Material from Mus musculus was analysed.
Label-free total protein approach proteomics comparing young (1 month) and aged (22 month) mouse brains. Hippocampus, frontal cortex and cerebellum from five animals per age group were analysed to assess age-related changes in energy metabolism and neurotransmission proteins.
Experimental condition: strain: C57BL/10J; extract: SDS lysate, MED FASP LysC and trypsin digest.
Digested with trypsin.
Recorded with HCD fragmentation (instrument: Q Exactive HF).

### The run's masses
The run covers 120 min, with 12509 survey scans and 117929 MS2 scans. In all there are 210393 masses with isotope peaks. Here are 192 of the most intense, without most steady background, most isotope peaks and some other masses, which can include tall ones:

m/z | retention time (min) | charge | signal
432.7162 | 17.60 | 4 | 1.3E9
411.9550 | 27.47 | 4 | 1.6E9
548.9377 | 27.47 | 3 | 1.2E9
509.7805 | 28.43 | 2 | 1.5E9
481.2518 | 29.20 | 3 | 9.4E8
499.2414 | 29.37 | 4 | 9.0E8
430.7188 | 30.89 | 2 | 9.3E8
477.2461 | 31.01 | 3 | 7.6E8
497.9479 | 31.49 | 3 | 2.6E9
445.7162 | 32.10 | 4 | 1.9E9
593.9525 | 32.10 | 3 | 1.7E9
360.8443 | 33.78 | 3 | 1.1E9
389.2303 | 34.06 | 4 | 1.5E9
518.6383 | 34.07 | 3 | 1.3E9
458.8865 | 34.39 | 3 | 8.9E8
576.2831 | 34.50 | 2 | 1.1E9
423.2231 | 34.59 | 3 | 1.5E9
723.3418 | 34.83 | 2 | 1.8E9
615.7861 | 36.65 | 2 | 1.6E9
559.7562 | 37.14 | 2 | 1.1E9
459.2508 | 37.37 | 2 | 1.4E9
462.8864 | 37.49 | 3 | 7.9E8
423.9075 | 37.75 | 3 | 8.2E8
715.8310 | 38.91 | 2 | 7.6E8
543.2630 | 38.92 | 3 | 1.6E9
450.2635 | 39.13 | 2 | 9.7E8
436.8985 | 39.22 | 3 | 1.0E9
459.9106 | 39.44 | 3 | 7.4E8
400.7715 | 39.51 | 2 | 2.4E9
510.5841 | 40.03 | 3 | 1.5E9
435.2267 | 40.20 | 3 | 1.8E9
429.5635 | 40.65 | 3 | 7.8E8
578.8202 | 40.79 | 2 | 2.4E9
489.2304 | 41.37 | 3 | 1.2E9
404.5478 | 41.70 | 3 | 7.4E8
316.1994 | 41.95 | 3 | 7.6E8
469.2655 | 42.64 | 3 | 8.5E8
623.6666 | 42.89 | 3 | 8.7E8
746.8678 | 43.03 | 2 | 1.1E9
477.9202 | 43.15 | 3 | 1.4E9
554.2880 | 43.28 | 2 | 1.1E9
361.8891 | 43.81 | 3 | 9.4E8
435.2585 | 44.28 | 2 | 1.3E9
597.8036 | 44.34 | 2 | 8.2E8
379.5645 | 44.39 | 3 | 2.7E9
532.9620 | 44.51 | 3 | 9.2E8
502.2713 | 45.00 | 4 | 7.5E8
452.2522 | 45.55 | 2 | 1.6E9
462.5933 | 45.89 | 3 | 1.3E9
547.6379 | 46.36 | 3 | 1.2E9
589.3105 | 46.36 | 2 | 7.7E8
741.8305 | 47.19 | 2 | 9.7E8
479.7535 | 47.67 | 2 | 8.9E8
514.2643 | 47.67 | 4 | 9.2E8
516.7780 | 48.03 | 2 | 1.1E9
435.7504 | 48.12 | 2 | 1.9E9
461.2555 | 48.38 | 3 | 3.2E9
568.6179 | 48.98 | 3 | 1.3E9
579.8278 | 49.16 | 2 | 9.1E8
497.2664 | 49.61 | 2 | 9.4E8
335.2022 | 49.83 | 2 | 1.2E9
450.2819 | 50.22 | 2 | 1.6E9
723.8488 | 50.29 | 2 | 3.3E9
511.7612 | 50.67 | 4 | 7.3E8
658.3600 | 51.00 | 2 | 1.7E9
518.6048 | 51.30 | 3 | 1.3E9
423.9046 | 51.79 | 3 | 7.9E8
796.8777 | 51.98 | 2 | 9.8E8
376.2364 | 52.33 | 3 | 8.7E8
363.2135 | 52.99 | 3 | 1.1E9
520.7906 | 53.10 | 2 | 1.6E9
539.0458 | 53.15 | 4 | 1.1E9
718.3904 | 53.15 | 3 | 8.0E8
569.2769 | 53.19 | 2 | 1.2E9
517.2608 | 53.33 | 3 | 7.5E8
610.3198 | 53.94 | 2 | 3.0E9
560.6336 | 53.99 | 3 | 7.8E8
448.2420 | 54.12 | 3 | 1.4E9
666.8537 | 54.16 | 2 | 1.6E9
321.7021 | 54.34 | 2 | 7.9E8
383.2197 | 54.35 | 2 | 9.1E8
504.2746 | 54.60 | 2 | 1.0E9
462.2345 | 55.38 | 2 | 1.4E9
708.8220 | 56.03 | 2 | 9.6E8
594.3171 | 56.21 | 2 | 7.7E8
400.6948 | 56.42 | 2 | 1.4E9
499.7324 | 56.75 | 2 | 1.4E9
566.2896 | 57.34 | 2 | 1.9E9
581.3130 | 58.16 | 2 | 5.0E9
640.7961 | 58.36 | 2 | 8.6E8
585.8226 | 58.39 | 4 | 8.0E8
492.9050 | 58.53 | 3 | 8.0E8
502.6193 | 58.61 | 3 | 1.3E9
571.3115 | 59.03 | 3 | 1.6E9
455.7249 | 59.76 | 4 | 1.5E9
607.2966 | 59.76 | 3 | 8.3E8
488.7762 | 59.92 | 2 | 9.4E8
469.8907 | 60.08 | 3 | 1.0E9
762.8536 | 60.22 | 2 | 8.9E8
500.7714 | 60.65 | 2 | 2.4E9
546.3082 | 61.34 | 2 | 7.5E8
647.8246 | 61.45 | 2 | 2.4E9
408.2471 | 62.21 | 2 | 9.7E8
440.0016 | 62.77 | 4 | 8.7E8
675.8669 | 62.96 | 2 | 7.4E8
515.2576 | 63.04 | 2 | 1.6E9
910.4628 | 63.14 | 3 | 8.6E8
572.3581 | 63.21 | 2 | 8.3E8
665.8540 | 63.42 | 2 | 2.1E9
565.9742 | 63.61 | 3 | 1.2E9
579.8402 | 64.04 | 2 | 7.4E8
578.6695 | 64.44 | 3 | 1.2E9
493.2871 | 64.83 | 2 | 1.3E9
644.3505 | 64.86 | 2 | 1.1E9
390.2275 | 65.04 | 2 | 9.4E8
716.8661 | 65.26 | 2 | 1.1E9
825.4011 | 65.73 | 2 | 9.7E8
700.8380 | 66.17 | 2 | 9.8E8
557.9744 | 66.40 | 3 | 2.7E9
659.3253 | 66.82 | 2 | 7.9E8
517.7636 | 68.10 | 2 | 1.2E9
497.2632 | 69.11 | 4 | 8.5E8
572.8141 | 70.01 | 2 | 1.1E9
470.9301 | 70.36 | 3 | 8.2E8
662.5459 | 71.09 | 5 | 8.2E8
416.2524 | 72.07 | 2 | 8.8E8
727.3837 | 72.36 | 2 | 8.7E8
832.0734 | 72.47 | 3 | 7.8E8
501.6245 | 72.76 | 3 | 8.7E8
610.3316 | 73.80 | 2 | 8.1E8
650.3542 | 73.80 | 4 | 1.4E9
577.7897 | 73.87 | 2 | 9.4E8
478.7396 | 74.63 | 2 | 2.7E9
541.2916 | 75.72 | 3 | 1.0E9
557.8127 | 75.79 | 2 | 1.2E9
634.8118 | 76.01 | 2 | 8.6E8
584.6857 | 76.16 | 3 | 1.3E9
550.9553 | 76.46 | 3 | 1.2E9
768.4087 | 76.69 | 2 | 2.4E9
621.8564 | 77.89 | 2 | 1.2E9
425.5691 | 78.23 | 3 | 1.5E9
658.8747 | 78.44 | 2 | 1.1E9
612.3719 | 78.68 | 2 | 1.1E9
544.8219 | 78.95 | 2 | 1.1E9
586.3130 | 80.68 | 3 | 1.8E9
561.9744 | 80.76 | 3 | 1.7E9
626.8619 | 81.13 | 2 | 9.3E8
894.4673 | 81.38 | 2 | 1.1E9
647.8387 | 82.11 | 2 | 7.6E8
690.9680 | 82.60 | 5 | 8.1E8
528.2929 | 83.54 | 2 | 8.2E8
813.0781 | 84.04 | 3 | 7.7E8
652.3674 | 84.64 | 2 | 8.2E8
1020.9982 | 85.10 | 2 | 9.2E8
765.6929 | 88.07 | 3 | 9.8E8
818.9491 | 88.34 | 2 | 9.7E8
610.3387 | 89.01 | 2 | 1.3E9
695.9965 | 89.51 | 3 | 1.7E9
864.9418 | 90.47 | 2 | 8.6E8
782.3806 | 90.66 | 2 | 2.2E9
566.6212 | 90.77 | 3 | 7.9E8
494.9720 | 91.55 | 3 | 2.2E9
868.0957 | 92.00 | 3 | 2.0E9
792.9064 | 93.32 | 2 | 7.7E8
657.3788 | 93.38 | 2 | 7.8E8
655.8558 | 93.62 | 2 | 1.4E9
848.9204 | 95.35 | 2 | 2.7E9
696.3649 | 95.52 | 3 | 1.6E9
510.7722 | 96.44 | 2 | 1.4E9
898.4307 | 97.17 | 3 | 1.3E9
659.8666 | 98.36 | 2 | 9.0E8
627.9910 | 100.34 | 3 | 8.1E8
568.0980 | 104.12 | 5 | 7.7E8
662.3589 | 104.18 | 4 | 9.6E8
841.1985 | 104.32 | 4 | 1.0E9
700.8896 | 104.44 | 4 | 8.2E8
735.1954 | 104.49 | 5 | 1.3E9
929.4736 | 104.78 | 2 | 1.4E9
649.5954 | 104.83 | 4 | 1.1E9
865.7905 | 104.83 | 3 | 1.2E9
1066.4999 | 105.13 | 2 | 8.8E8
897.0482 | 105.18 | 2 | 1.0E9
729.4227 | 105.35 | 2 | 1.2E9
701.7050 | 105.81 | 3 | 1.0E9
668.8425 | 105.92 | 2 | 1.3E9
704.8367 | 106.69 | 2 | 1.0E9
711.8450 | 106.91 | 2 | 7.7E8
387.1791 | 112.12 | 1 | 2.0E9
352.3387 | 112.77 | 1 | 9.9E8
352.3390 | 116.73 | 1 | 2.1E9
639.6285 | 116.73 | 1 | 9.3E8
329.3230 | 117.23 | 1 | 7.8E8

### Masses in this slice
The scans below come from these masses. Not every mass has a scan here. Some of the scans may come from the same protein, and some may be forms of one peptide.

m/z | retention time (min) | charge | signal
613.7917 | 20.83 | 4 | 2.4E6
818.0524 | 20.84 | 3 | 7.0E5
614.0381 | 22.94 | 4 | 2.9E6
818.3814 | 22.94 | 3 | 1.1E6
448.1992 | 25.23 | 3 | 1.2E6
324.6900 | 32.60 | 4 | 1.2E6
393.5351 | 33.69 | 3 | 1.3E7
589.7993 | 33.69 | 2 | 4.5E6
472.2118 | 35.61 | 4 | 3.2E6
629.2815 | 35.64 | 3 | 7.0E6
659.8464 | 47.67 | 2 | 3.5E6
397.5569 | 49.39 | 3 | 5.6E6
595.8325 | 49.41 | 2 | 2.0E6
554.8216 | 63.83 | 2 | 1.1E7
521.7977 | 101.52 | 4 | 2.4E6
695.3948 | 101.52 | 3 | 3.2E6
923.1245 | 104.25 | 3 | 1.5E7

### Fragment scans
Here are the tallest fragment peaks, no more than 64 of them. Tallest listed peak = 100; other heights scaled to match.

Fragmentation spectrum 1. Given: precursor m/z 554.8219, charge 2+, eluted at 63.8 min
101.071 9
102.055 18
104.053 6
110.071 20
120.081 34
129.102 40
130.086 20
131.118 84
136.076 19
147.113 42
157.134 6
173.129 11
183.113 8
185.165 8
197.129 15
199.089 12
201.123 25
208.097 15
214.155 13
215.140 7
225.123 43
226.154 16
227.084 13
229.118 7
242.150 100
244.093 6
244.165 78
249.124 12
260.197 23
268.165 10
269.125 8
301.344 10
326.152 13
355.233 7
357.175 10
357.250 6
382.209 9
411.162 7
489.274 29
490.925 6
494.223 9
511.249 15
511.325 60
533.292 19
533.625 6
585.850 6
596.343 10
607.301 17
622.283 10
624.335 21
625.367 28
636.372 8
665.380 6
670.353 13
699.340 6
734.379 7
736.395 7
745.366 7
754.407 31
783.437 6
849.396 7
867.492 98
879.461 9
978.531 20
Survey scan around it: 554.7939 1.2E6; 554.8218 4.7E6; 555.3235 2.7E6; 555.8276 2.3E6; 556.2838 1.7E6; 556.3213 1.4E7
Sequence: LQLENPGLPK
Chance of being right: 99%
Interpreted peaks:
101.071,imm. Q
102.055,imm. E
129.102,y1-H2O+
130.086,y1-NH3+
147.113,y1+
214.155,a2+
225.123,b2-NH3+
226.154,y2-H2O+
242.150,b2+
244.093,int. EN
244.165,y2+
268.165,int. PGL
269.125,int. NPG
355.233,b3+
357.175,int. LEN
357.250,y3+
382.209,int. NPGL
489.274,y9-H2O++
511.325,y5+
625.367,y6+
734.379,b7-H2O+
736.395,y7-H2O+
754.407,y7+
867.492,y8+
978.531,y9-NH3+

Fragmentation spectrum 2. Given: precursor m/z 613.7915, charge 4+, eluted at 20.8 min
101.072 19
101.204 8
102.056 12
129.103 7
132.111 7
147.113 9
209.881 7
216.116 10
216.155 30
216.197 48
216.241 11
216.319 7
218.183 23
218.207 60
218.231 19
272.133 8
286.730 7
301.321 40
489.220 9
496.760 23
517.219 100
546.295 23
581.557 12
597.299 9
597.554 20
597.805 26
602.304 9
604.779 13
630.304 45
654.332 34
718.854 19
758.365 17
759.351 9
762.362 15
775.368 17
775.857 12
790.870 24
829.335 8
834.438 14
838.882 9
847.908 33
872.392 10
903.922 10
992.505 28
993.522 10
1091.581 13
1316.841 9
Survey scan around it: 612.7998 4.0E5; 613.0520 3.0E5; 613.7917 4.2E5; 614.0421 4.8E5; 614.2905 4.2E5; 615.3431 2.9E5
Sequence: RCQEIQNGSESEVSASQRTQSK
Chance of being right: 99%
Interpreted peaks:
101.072,imm. Q
102.056,imm. E
129.103,y1-H2O+
147.113,y1+
496.760,y9++
517.219,b4+
546.295,y10++
602.304,y11-NH3++
630.304,b5+
654.332,y12++
718.854,y13++
758.365,b6+
762.362,y14++
834.438,y7+
847.908,y16++
992.505,y9+
1091.581,y10+

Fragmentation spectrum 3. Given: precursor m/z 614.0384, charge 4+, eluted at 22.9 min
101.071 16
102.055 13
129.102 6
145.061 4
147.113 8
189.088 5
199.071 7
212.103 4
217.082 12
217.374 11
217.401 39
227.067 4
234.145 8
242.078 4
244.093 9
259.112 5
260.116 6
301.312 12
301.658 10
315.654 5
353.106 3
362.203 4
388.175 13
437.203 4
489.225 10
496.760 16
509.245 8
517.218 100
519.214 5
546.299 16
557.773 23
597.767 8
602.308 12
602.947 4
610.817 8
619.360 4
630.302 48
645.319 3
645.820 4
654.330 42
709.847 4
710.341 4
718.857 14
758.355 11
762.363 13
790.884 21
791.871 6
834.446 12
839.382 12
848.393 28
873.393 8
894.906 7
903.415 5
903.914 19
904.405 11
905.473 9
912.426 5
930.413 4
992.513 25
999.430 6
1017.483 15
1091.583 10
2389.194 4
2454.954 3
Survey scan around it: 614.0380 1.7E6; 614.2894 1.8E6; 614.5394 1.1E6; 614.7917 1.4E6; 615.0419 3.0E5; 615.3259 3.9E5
Relative to scan 2, the neutral mass is about 0.99 Da heavier. Recurring here: scan 2's y7+, y9+, y9++, y10+, y10++, y12++, y13++ and y14++. Shifted by that mass, divided by the ion's charge: scan 2's y16++ to 848.393.
Sequence: RCQEIQN[Deamidated]GSESEVSASQRTQSK
Chance of being right: 99%
Interpreted peaks:
101.071,imm. Q
102.055,imm. E
129.102,y1-H2O+
145.061,int. GS
147.113,y1+
189.088,int. SE-CO
199.071,int. SE-H2O
217.082,int. SE
234.145,y2+
244.093,int. QN[Deamidated]
259.112,b4++
260.116,b2+
315.654,b5++
362.203,y3+
388.175,b3+
437.203,b7++
489.225,a4+
496.760,y9++
517.218,b4+
546.299,y10++
602.308,y11-NH3++
610.817,y11++
619.360,y5+
630.302,b5+
645.319,y12-H2O++
645.820,y12-NH3++
654.330,y12++
709.847,y13-H2O++
710.341,y13-NH3++
718.857,y13++
758.355,b6+
762.363,y14++
790.884,y15++
834.446,y7+
839.382,y16-H2O++
848.393,y16++
873.393,b7+
903.415,y17-H2O++
903.914,y17-NH3++
905.473,y8+
912.426,y17++
930.413,b8+
992.513,y9+
999.430,b9-H2O+
1091.583,y10+

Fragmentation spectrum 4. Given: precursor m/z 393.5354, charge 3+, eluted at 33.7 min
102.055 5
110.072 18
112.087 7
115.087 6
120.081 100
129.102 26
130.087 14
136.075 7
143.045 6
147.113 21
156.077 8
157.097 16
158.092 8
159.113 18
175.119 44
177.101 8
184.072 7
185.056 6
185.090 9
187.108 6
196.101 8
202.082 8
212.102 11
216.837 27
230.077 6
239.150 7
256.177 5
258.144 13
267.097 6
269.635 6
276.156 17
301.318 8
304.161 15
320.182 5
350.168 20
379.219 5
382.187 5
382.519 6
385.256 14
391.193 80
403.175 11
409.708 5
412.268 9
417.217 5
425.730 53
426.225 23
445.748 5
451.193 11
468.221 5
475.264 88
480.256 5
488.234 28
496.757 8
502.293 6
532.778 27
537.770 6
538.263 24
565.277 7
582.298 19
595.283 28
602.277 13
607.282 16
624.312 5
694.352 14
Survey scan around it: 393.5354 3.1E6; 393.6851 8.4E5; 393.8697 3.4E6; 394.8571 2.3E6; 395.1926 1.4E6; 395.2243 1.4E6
Sequence: NDVRVGFSER
Chance of being right: 99%
Interpreted peaks:
102.055,imm. E
112.087,imm. R-NH3
120.081,imm. F
129.102,int. VG-CO
157.097,int. VG
158.092,y1-NH3+
175.119,y1+
196.101,y3++
202.082,a2+
230.077,b2+
256.177,int. VR
269.635,y4++
304.161,y2+
391.193,y3+
412.268,int. VRVG
417.217,y7-NH3++
425.730,y7++
468.221,b4-NH3+
475.264,y8++
532.778,y9++
538.263,y4+
595.283,y5+
624.312,b6-NH3+
694.352,y6+

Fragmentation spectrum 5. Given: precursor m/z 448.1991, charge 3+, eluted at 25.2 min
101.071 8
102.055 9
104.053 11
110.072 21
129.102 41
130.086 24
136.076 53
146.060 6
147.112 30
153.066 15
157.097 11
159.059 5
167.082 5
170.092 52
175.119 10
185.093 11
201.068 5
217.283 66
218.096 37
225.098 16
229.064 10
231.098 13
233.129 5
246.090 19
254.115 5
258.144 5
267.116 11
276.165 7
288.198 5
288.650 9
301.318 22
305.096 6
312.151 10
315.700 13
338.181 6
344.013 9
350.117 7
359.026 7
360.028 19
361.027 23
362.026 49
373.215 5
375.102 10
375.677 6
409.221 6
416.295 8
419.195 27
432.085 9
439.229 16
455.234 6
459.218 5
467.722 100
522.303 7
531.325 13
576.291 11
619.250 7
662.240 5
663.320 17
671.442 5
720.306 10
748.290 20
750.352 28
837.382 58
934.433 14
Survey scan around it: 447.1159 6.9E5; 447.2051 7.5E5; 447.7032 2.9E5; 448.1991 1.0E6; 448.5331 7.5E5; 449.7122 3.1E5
Sequence: NMYPSSSHYTR
Chance of being right: 99%
Interpreted peaks:
104.053,imm. M
110.072,imm. H
136.076,imm. Y
157.097,int. PS-CO
167.082,int. PS-H2O
175.119,y1+
185.093,int. PS
218.096,a2+
225.098,int. SH
229.064,b2-NH3+
246.090,b2+
276.165,y2+
288.650,y4++
312.151,y8+++
375.677,y6++
419.195,y7++
439.229,y3+
467.722,y8++
576.291,y4+
663.320,y5+
750.352,y6+
837.382,y7+
934.433,y8+

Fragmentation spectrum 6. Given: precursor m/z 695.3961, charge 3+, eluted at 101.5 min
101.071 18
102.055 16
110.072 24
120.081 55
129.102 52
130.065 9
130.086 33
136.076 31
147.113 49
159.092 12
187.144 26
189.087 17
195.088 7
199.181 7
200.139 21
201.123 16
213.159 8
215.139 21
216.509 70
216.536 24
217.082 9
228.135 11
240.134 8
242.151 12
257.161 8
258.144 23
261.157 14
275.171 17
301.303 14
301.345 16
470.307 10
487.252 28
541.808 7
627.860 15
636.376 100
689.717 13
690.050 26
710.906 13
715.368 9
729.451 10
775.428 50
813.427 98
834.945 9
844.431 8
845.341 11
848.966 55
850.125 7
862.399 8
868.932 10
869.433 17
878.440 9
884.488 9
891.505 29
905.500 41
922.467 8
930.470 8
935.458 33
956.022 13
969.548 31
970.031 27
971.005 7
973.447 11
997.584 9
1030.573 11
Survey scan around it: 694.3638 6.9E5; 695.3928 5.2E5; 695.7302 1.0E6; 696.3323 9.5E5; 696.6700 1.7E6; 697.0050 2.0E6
Sequence: RLSLPMDIRLPQEFLQK
Chance of being right: 99%
Interpreted peaks:
101.071,imm. Q
102.055,imm. E
120.081,imm. F
129.102,y1-H2O+
130.086,y1-NH3+
147.113,y1+
201.123,int. LS
242.151,int. LQ
257.161,y2-H2O+
258.144,y2-NH3+
261.157,int. FL
275.171,y2+
470.307,b4+
541.808,b9++
627.860,y10-NH3++
636.376,y10++
689.717,parent-NH3+++
690.050,parent-NH3+++ isotope
710.906,b12++
775.428,b13++
813.427,b7+
848.966,b14++
905.500,b15++
956.022,y16-NH3++

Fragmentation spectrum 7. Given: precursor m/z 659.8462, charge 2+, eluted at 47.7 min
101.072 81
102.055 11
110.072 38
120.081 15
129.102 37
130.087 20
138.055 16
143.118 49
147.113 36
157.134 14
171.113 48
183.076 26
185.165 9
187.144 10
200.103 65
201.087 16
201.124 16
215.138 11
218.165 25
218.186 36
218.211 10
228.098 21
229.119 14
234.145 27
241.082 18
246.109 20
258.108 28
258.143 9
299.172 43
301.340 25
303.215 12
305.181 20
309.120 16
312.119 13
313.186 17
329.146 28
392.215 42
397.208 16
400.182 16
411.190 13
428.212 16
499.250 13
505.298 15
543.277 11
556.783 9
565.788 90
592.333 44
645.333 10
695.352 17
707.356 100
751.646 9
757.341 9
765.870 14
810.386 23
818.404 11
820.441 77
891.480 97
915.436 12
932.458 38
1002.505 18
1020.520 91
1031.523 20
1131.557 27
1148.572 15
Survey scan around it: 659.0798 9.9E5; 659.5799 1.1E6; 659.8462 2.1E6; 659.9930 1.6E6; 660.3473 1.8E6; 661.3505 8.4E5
Sequence: VAQEAIDSLSASK
Chance of being right: 99%
Interpreted peaks:
101.072,imm. Q
102.055,imm. E
129.102,y1-H2O+
130.087,y1-NH3+
143.118,a2+
147.113,y1+
171.113,b2+
183.076,int. EA-H2O
200.103,int. AQ
201.087,int. EA
201.124,int. SL
228.098,int. SAS-H2O
229.119,int. ID
234.145,y2+
246.109,int. SAS
258.108,int. QE
299.172,b3+
305.181,y3+
329.146,int. AQE
392.215,y4+
400.182,int. AQEA
411.190,b4-NH3+
428.212,b4+
499.250,b5+
505.298,y5+
565.788,y11-H2O++
592.333,y6+
707.356,y7+
820.441,y8+
891.480,y9+
1002.505,y10-H2O+
1020.520,y10+
1131.557,y11-NH3+
1148.572,y11+

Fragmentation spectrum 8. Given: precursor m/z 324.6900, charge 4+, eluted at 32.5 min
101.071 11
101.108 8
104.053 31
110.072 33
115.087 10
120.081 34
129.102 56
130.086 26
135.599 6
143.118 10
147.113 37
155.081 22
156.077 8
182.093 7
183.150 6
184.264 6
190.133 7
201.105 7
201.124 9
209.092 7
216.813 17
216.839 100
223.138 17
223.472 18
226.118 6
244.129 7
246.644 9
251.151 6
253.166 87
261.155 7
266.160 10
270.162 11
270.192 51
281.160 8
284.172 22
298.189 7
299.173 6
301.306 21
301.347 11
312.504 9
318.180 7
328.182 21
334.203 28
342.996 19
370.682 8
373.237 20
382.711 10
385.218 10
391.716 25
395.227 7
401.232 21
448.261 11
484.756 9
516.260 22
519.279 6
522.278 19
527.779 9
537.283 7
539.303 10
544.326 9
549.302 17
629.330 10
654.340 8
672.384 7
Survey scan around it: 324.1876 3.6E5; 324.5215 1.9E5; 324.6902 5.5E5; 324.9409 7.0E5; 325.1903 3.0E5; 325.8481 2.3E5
Sequence: LRMLDLRHNK
Chance of being right: 99%
Interpreted peaks:
101.108,imm. K
104.053,imm. M
110.072,imm. H
129.102,y1-H2O+
130.086,y1-NH3+
135.599,b2++
147.113,y1+
223.138,y5+++
244.129,y2-NH3+
253.166,b2-NH3+
261.155,y2+
270.192,b2+
299.173,y7+++
334.203,y5++
373.237,a3+
382.711,y6-H2O++
385.218,int. DLR
391.716,y6++
401.232,b3+
448.261,y7++
516.260,int. RMLD
522.278,int. DLRH
537.283,y4-NH3+

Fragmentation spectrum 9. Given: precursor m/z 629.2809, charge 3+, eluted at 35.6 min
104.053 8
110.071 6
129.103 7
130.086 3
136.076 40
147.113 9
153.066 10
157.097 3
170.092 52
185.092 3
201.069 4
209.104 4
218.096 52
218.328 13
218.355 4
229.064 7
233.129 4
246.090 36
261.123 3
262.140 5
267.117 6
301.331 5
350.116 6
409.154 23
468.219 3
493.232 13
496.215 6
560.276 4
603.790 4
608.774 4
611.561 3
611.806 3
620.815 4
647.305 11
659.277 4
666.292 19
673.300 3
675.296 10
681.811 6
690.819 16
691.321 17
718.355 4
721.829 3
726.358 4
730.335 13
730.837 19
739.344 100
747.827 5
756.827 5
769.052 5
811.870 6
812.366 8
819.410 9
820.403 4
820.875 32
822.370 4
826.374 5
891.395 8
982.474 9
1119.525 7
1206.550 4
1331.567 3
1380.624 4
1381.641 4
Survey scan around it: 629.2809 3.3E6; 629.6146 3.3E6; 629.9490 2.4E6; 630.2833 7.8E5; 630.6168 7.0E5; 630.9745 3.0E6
Relative to scan 5, the neutral mass is about 543.25 Da heavier. Recurring here: that scan's b2+. Moved by the same mass, divided by the ion's charge: scan 5's y2+ to 819.410 (y6+ here), y3+ to 982.474 (y7+ here), y4+ to 1119.525 (y8+ here), y4++ to 560.276 (y8++ here), y6++ to 647.305 (y10++ here).
Sequence: NMYPSSSHYTRNWDK
Chance of being right: 99%
Interpreted peaks:
104.053,imm. M
110.071,imm. H
129.103,y1-H2O+
130.086,y1-NH3+
136.076,imm. Y
147.113,y1+
157.097,int. PS-CO
185.092,int. PS
218.096,a2+
229.064,b2-NH3+
233.129,int. YP-CO
246.090,b2+
261.123,int. YP
262.140,y2+
409.154,b3+
493.232,y12+++
496.215,int. PSSSH
560.276,y8++
603.790,y9++
647.305,y10++
659.277,int. PSSSHY
681.811,y11-H2O++
690.819,y11++
691.321,y11++ isotope
730.335,y12-H2O++
730.837,y12-NH3++
739.344,y12++
811.870,y13-H2O++
812.366,y13-NH3++
819.410,y6+
820.875,y13++
982.474,y7+
1119.525,y8+
1380.624,y11+

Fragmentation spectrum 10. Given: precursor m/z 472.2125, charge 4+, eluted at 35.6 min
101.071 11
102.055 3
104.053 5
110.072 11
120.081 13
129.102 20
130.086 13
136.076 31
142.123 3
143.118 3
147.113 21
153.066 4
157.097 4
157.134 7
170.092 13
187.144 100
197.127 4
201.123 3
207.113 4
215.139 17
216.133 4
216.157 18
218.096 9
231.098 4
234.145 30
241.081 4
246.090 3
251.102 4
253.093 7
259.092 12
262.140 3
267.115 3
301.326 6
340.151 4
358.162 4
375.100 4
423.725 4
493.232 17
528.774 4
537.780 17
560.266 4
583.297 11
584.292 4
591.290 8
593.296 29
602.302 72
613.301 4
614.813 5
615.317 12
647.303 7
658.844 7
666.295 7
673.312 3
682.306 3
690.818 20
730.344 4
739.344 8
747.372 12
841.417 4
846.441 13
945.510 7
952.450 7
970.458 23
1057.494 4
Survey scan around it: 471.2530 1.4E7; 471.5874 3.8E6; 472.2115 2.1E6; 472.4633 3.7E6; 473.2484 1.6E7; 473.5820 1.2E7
The same neutral mass as scan 9, at another charge and at about the same time. The peaks in common include that scan's b2+, y1+, y2+, y8++, y10++, y11++, y12++ and y12+++.
Sequence: NMYPSSSHYTRNWDK
Chance of being right: 99%
Interpreted peaks:
104.053,imm. M
110.072,imm. H
129.102,y1-H2O+
130.086,y1-NH3+
136.076,imm. Y
147.113,y1+
218.096,a2+
246.090,b2+
262.140,y2+
493.232,y12+++
560.266,y8++
647.303,y10++
682.306,y11-NH3++
690.818,y11++
730.344,y12-H2O++
739.344,y12++

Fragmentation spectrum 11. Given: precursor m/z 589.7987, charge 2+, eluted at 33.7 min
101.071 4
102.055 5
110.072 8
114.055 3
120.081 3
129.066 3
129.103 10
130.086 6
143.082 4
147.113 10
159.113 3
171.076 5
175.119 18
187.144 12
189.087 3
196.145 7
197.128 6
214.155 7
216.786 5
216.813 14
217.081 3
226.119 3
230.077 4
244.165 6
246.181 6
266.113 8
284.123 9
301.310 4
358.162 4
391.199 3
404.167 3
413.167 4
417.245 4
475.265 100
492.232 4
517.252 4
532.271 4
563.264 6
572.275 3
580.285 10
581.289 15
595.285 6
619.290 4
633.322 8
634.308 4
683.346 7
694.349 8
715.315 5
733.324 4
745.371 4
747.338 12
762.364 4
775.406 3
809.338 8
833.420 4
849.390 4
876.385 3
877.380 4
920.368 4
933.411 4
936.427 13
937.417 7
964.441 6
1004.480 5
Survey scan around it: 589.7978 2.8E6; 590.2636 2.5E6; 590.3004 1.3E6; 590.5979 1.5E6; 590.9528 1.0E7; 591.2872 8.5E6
Same neutral mass as scan 4, in a different charge state and at about the same time. Shared peaks include scan 4's b2+, y1+, y5+, y6+ and y8++.
Sequence: NDVRVGFSER
Chance of being right: 99%
Interpreted peaks:
102.055,imm. E
120.081,imm. F
175.119,y1+
230.077,b2+
391.199,int. VGFS
475.265,y8++
581.289,parent-NH3++
595.285,y5+
694.349,y6+
833.420,y7-NH3+
1004.480,b9+

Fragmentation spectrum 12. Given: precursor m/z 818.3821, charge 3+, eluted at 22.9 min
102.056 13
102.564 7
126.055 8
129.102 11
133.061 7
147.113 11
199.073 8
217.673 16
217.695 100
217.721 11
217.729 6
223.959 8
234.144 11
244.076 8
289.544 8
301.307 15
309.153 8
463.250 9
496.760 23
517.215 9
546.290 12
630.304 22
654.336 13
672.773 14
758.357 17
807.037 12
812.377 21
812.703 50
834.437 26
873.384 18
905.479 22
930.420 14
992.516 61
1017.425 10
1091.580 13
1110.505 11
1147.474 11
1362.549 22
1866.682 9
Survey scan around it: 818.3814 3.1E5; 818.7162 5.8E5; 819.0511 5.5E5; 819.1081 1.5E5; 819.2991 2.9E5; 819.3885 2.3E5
The same neutral mass as scan 3, in a different charge state and at about the same time. Shared peaks include that scan's y2+, y7+, y8+, y9+, y9++, y10+, y10++ and y12++.
Sequence: RCQEIQN[Deamidated]GSESEVSASQRTQSK
Chance of being right: 99%
Interpreted peaks:
102.056,imm. E
129.102,y1-H2O+
147.113,y1+
234.144,y2+
463.250,y4+
496.760,y9++
517.215,b4+
546.290,y10++
630.304,b5+
654.336,y12++
672.773,b12-H2O++
758.357,b6+
812.377,parent-H2O+++
812.703,parent-NH3+++
834.437,y7+
873.384,b7+
905.479,y8+
930.420,b8+
992.516,y9+
1017.425,b9+
1091.580,y10+
1110.505,b20++
1362.549,b12+

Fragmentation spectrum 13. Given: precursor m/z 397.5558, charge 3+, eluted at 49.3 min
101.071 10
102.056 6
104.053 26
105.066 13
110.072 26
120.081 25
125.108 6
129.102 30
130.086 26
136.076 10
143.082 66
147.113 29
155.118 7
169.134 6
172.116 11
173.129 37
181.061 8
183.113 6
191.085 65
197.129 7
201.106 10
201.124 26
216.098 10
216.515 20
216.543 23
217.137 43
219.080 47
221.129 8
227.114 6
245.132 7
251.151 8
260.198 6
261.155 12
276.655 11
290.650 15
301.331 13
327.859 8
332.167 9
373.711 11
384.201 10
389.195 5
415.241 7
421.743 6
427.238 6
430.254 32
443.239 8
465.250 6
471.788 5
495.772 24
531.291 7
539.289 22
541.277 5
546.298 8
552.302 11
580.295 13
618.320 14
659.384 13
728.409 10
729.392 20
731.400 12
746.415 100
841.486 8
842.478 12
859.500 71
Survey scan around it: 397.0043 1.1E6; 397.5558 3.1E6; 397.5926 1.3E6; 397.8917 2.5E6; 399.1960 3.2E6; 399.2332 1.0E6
Sequence: LSMLSIRENK
Chance of being right: 99%
Interpreted peaks:
102.056,imm. E
104.053,imm. M
129.102,y1-H2O+
130.086,y1-NH3+
147.113,y1+
173.129,a2+
183.113,b2-H2O+
191.085,int. SM-CO
201.124,b2+
217.137,int. ML-CO
219.080,int. SM
245.132,int. ML
261.155,y2+
332.167,b3+
373.711,y6++
421.743,y7-NH3++
427.238,b4-H2O+
430.254,y7++
495.772,y8++
539.289,y9++
546.298,y4+
659.384,y5+
728.409,y6-H2O+
729.392,y6-NH3+
746.415,y6+
841.486,y7-H2O+
842.478,y7-NH3+
859.500,y7+

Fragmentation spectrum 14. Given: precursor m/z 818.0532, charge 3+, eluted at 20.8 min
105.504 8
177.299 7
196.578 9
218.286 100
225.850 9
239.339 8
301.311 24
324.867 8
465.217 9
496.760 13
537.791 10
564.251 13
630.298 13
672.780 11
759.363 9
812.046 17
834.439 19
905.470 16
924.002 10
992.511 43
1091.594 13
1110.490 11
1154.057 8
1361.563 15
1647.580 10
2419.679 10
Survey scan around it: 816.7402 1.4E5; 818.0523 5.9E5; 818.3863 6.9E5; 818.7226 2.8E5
Same neutral mass as scan 2, in a different charge state and at about the same time. Shared peaks include scan 2's b5+, y7+, y9+, y9++ and y10+.
Sequence: RCQEIQNGSESEVSASQRTQSK
Chance of being right: 90%
Interpreted peaks:
465.217,b8++
496.760,y9++
537.791,y10-NH3++
564.251,b10-H2O++
630.298,b5+
672.780,b12-NH3++
812.046,parent-H2O+++
834.439,y7+
905.470,y8+
992.511,y9+
1091.594,y10+
1361.563,b12+

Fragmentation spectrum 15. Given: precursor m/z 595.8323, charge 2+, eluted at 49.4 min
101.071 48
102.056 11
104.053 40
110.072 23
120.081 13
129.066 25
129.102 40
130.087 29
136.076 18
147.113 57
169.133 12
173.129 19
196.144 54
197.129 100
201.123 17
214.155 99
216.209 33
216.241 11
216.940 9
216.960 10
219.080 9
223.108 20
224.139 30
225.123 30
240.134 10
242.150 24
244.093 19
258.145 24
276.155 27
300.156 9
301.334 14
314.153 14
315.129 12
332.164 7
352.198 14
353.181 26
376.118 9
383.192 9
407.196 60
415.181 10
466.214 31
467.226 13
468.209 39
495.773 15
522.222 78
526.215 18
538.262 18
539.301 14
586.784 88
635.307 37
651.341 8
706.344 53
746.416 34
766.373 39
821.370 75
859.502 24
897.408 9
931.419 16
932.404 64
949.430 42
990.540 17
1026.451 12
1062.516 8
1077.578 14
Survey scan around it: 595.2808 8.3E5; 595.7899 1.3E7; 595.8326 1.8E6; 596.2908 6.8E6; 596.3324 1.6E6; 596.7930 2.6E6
The same neutral mass as scan 13, at another charge and at about the same time. The peaks in common include that scan's b2+, b3+, y1+, y6+, y7+ and y8++.
Sequence: LSMLSIRENK
Chance of being right: 98%
Interpreted peaks:
102.056,imm. E
104.053,imm. M
129.102,y1-H2O+
130.087,y1-NH3+
147.113,y1+
173.129,a2+
201.123,b2+
314.153,b3-H2O+
332.164,b3+
495.773,y8++
746.416,y6+
859.502,y7+
990.540,y8+
1077.578,y9+
Another precursor seems to contribute: QIQDAIDMEK, charge 2, m/z 595.79; its peaks: b2+ 242.150, y2+ 276.155, y3+ 407.196, y4+ 522.222, y5+ 635.307, y6+ 706.344, y7+ 821.370, y8+ 949.430, y9+ 1062.516

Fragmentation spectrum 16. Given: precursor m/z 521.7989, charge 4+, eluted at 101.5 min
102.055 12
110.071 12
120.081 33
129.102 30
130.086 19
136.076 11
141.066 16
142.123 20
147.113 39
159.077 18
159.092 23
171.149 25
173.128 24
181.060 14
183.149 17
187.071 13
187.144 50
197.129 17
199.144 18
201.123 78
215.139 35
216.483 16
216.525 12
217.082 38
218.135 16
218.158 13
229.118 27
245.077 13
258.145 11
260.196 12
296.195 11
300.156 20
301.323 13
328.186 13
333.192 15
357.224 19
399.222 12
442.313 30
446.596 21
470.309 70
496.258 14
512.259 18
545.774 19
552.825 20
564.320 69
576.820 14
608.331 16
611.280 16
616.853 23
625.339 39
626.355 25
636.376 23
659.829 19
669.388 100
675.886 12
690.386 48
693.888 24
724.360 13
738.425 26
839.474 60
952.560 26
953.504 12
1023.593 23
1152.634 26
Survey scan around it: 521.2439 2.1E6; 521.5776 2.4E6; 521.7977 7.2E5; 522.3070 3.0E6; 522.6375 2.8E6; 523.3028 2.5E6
Same neutral mass as scan 6, at another charge and at about the same time. Shared peaks include scan 6's b4+, y1+ and y10++.
Sequence: RLSLPMDIRLPQEFLQK
Chance of being right: 90%
Interpreted peaks:
102.055,imm. E
120.081,imm. F
129.102,y1-H2O+
130.086,y1-NH3+
147.113,y1+
258.145,y2-NH3+
357.224,b3+
442.313,a4+
470.309,b4+
636.376,y10++
693.888,y11++

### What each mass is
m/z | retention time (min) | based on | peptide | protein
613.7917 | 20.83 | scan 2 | RCQEIQNGSESEVSASQRTQSK | Sugt1
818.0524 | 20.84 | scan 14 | RCQEIQNGSESEVSASQRTQSK | Sugt1
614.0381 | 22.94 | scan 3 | RCQEIQN[Deamidated]GSESEVSASQRTQSK | Sugt1
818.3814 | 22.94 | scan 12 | RCQEIQN[Deamidated]GSESEVSASQRTQSK | Sugt1
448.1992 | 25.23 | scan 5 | NMYPSSSHYTR | Sugt1
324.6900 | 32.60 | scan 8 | LRMLDLRHNK | Shoc2
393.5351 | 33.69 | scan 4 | NDVRVGFSER | Sugt1
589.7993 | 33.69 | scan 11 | NDVRVGFSER | Sugt1
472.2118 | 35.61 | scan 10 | NMYPSSSHYTRNWDK | Sugt1
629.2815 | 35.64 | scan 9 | NMYPSSSHYTRNWDK | Sugt1
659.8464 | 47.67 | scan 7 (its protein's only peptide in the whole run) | VAQEAIDSLSASK | Dstyk (rests on one peptide)
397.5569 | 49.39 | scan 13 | LSMLSIRENK | Shoc2
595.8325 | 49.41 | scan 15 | LSMLSIRENK | Shoc2
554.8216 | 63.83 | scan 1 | LQLENPGLPK | Cdk18
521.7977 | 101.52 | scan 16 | RLSLPMDIRLPQEFLQK | Cdk18
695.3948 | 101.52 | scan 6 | RLSLPMDIRLPQEFLQK | Cdk18
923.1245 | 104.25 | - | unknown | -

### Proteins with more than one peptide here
- Scans 1, 6 and 16: 2 peptides of Cyclin-dependent kinase 18 (Cdk18, Q04899). These scans cover residues 73-99 of its 451 residues.
- Scans 2, 3, 4, 5, 9, 10, 11, 12 and 14: 4 peptides of Protein SGT1 homolog (Sugt1, Q9CX34). These scans cover residues 121-142, 166-175 and 246-260 of its 336 residues.
- Scans 8, 13 and 15: 2 peptides of Leucine-rich repeat protein SHOC-2 (Shoc2, O88520). These scans cover residues 171-180 and 217-226 of its 582 residues.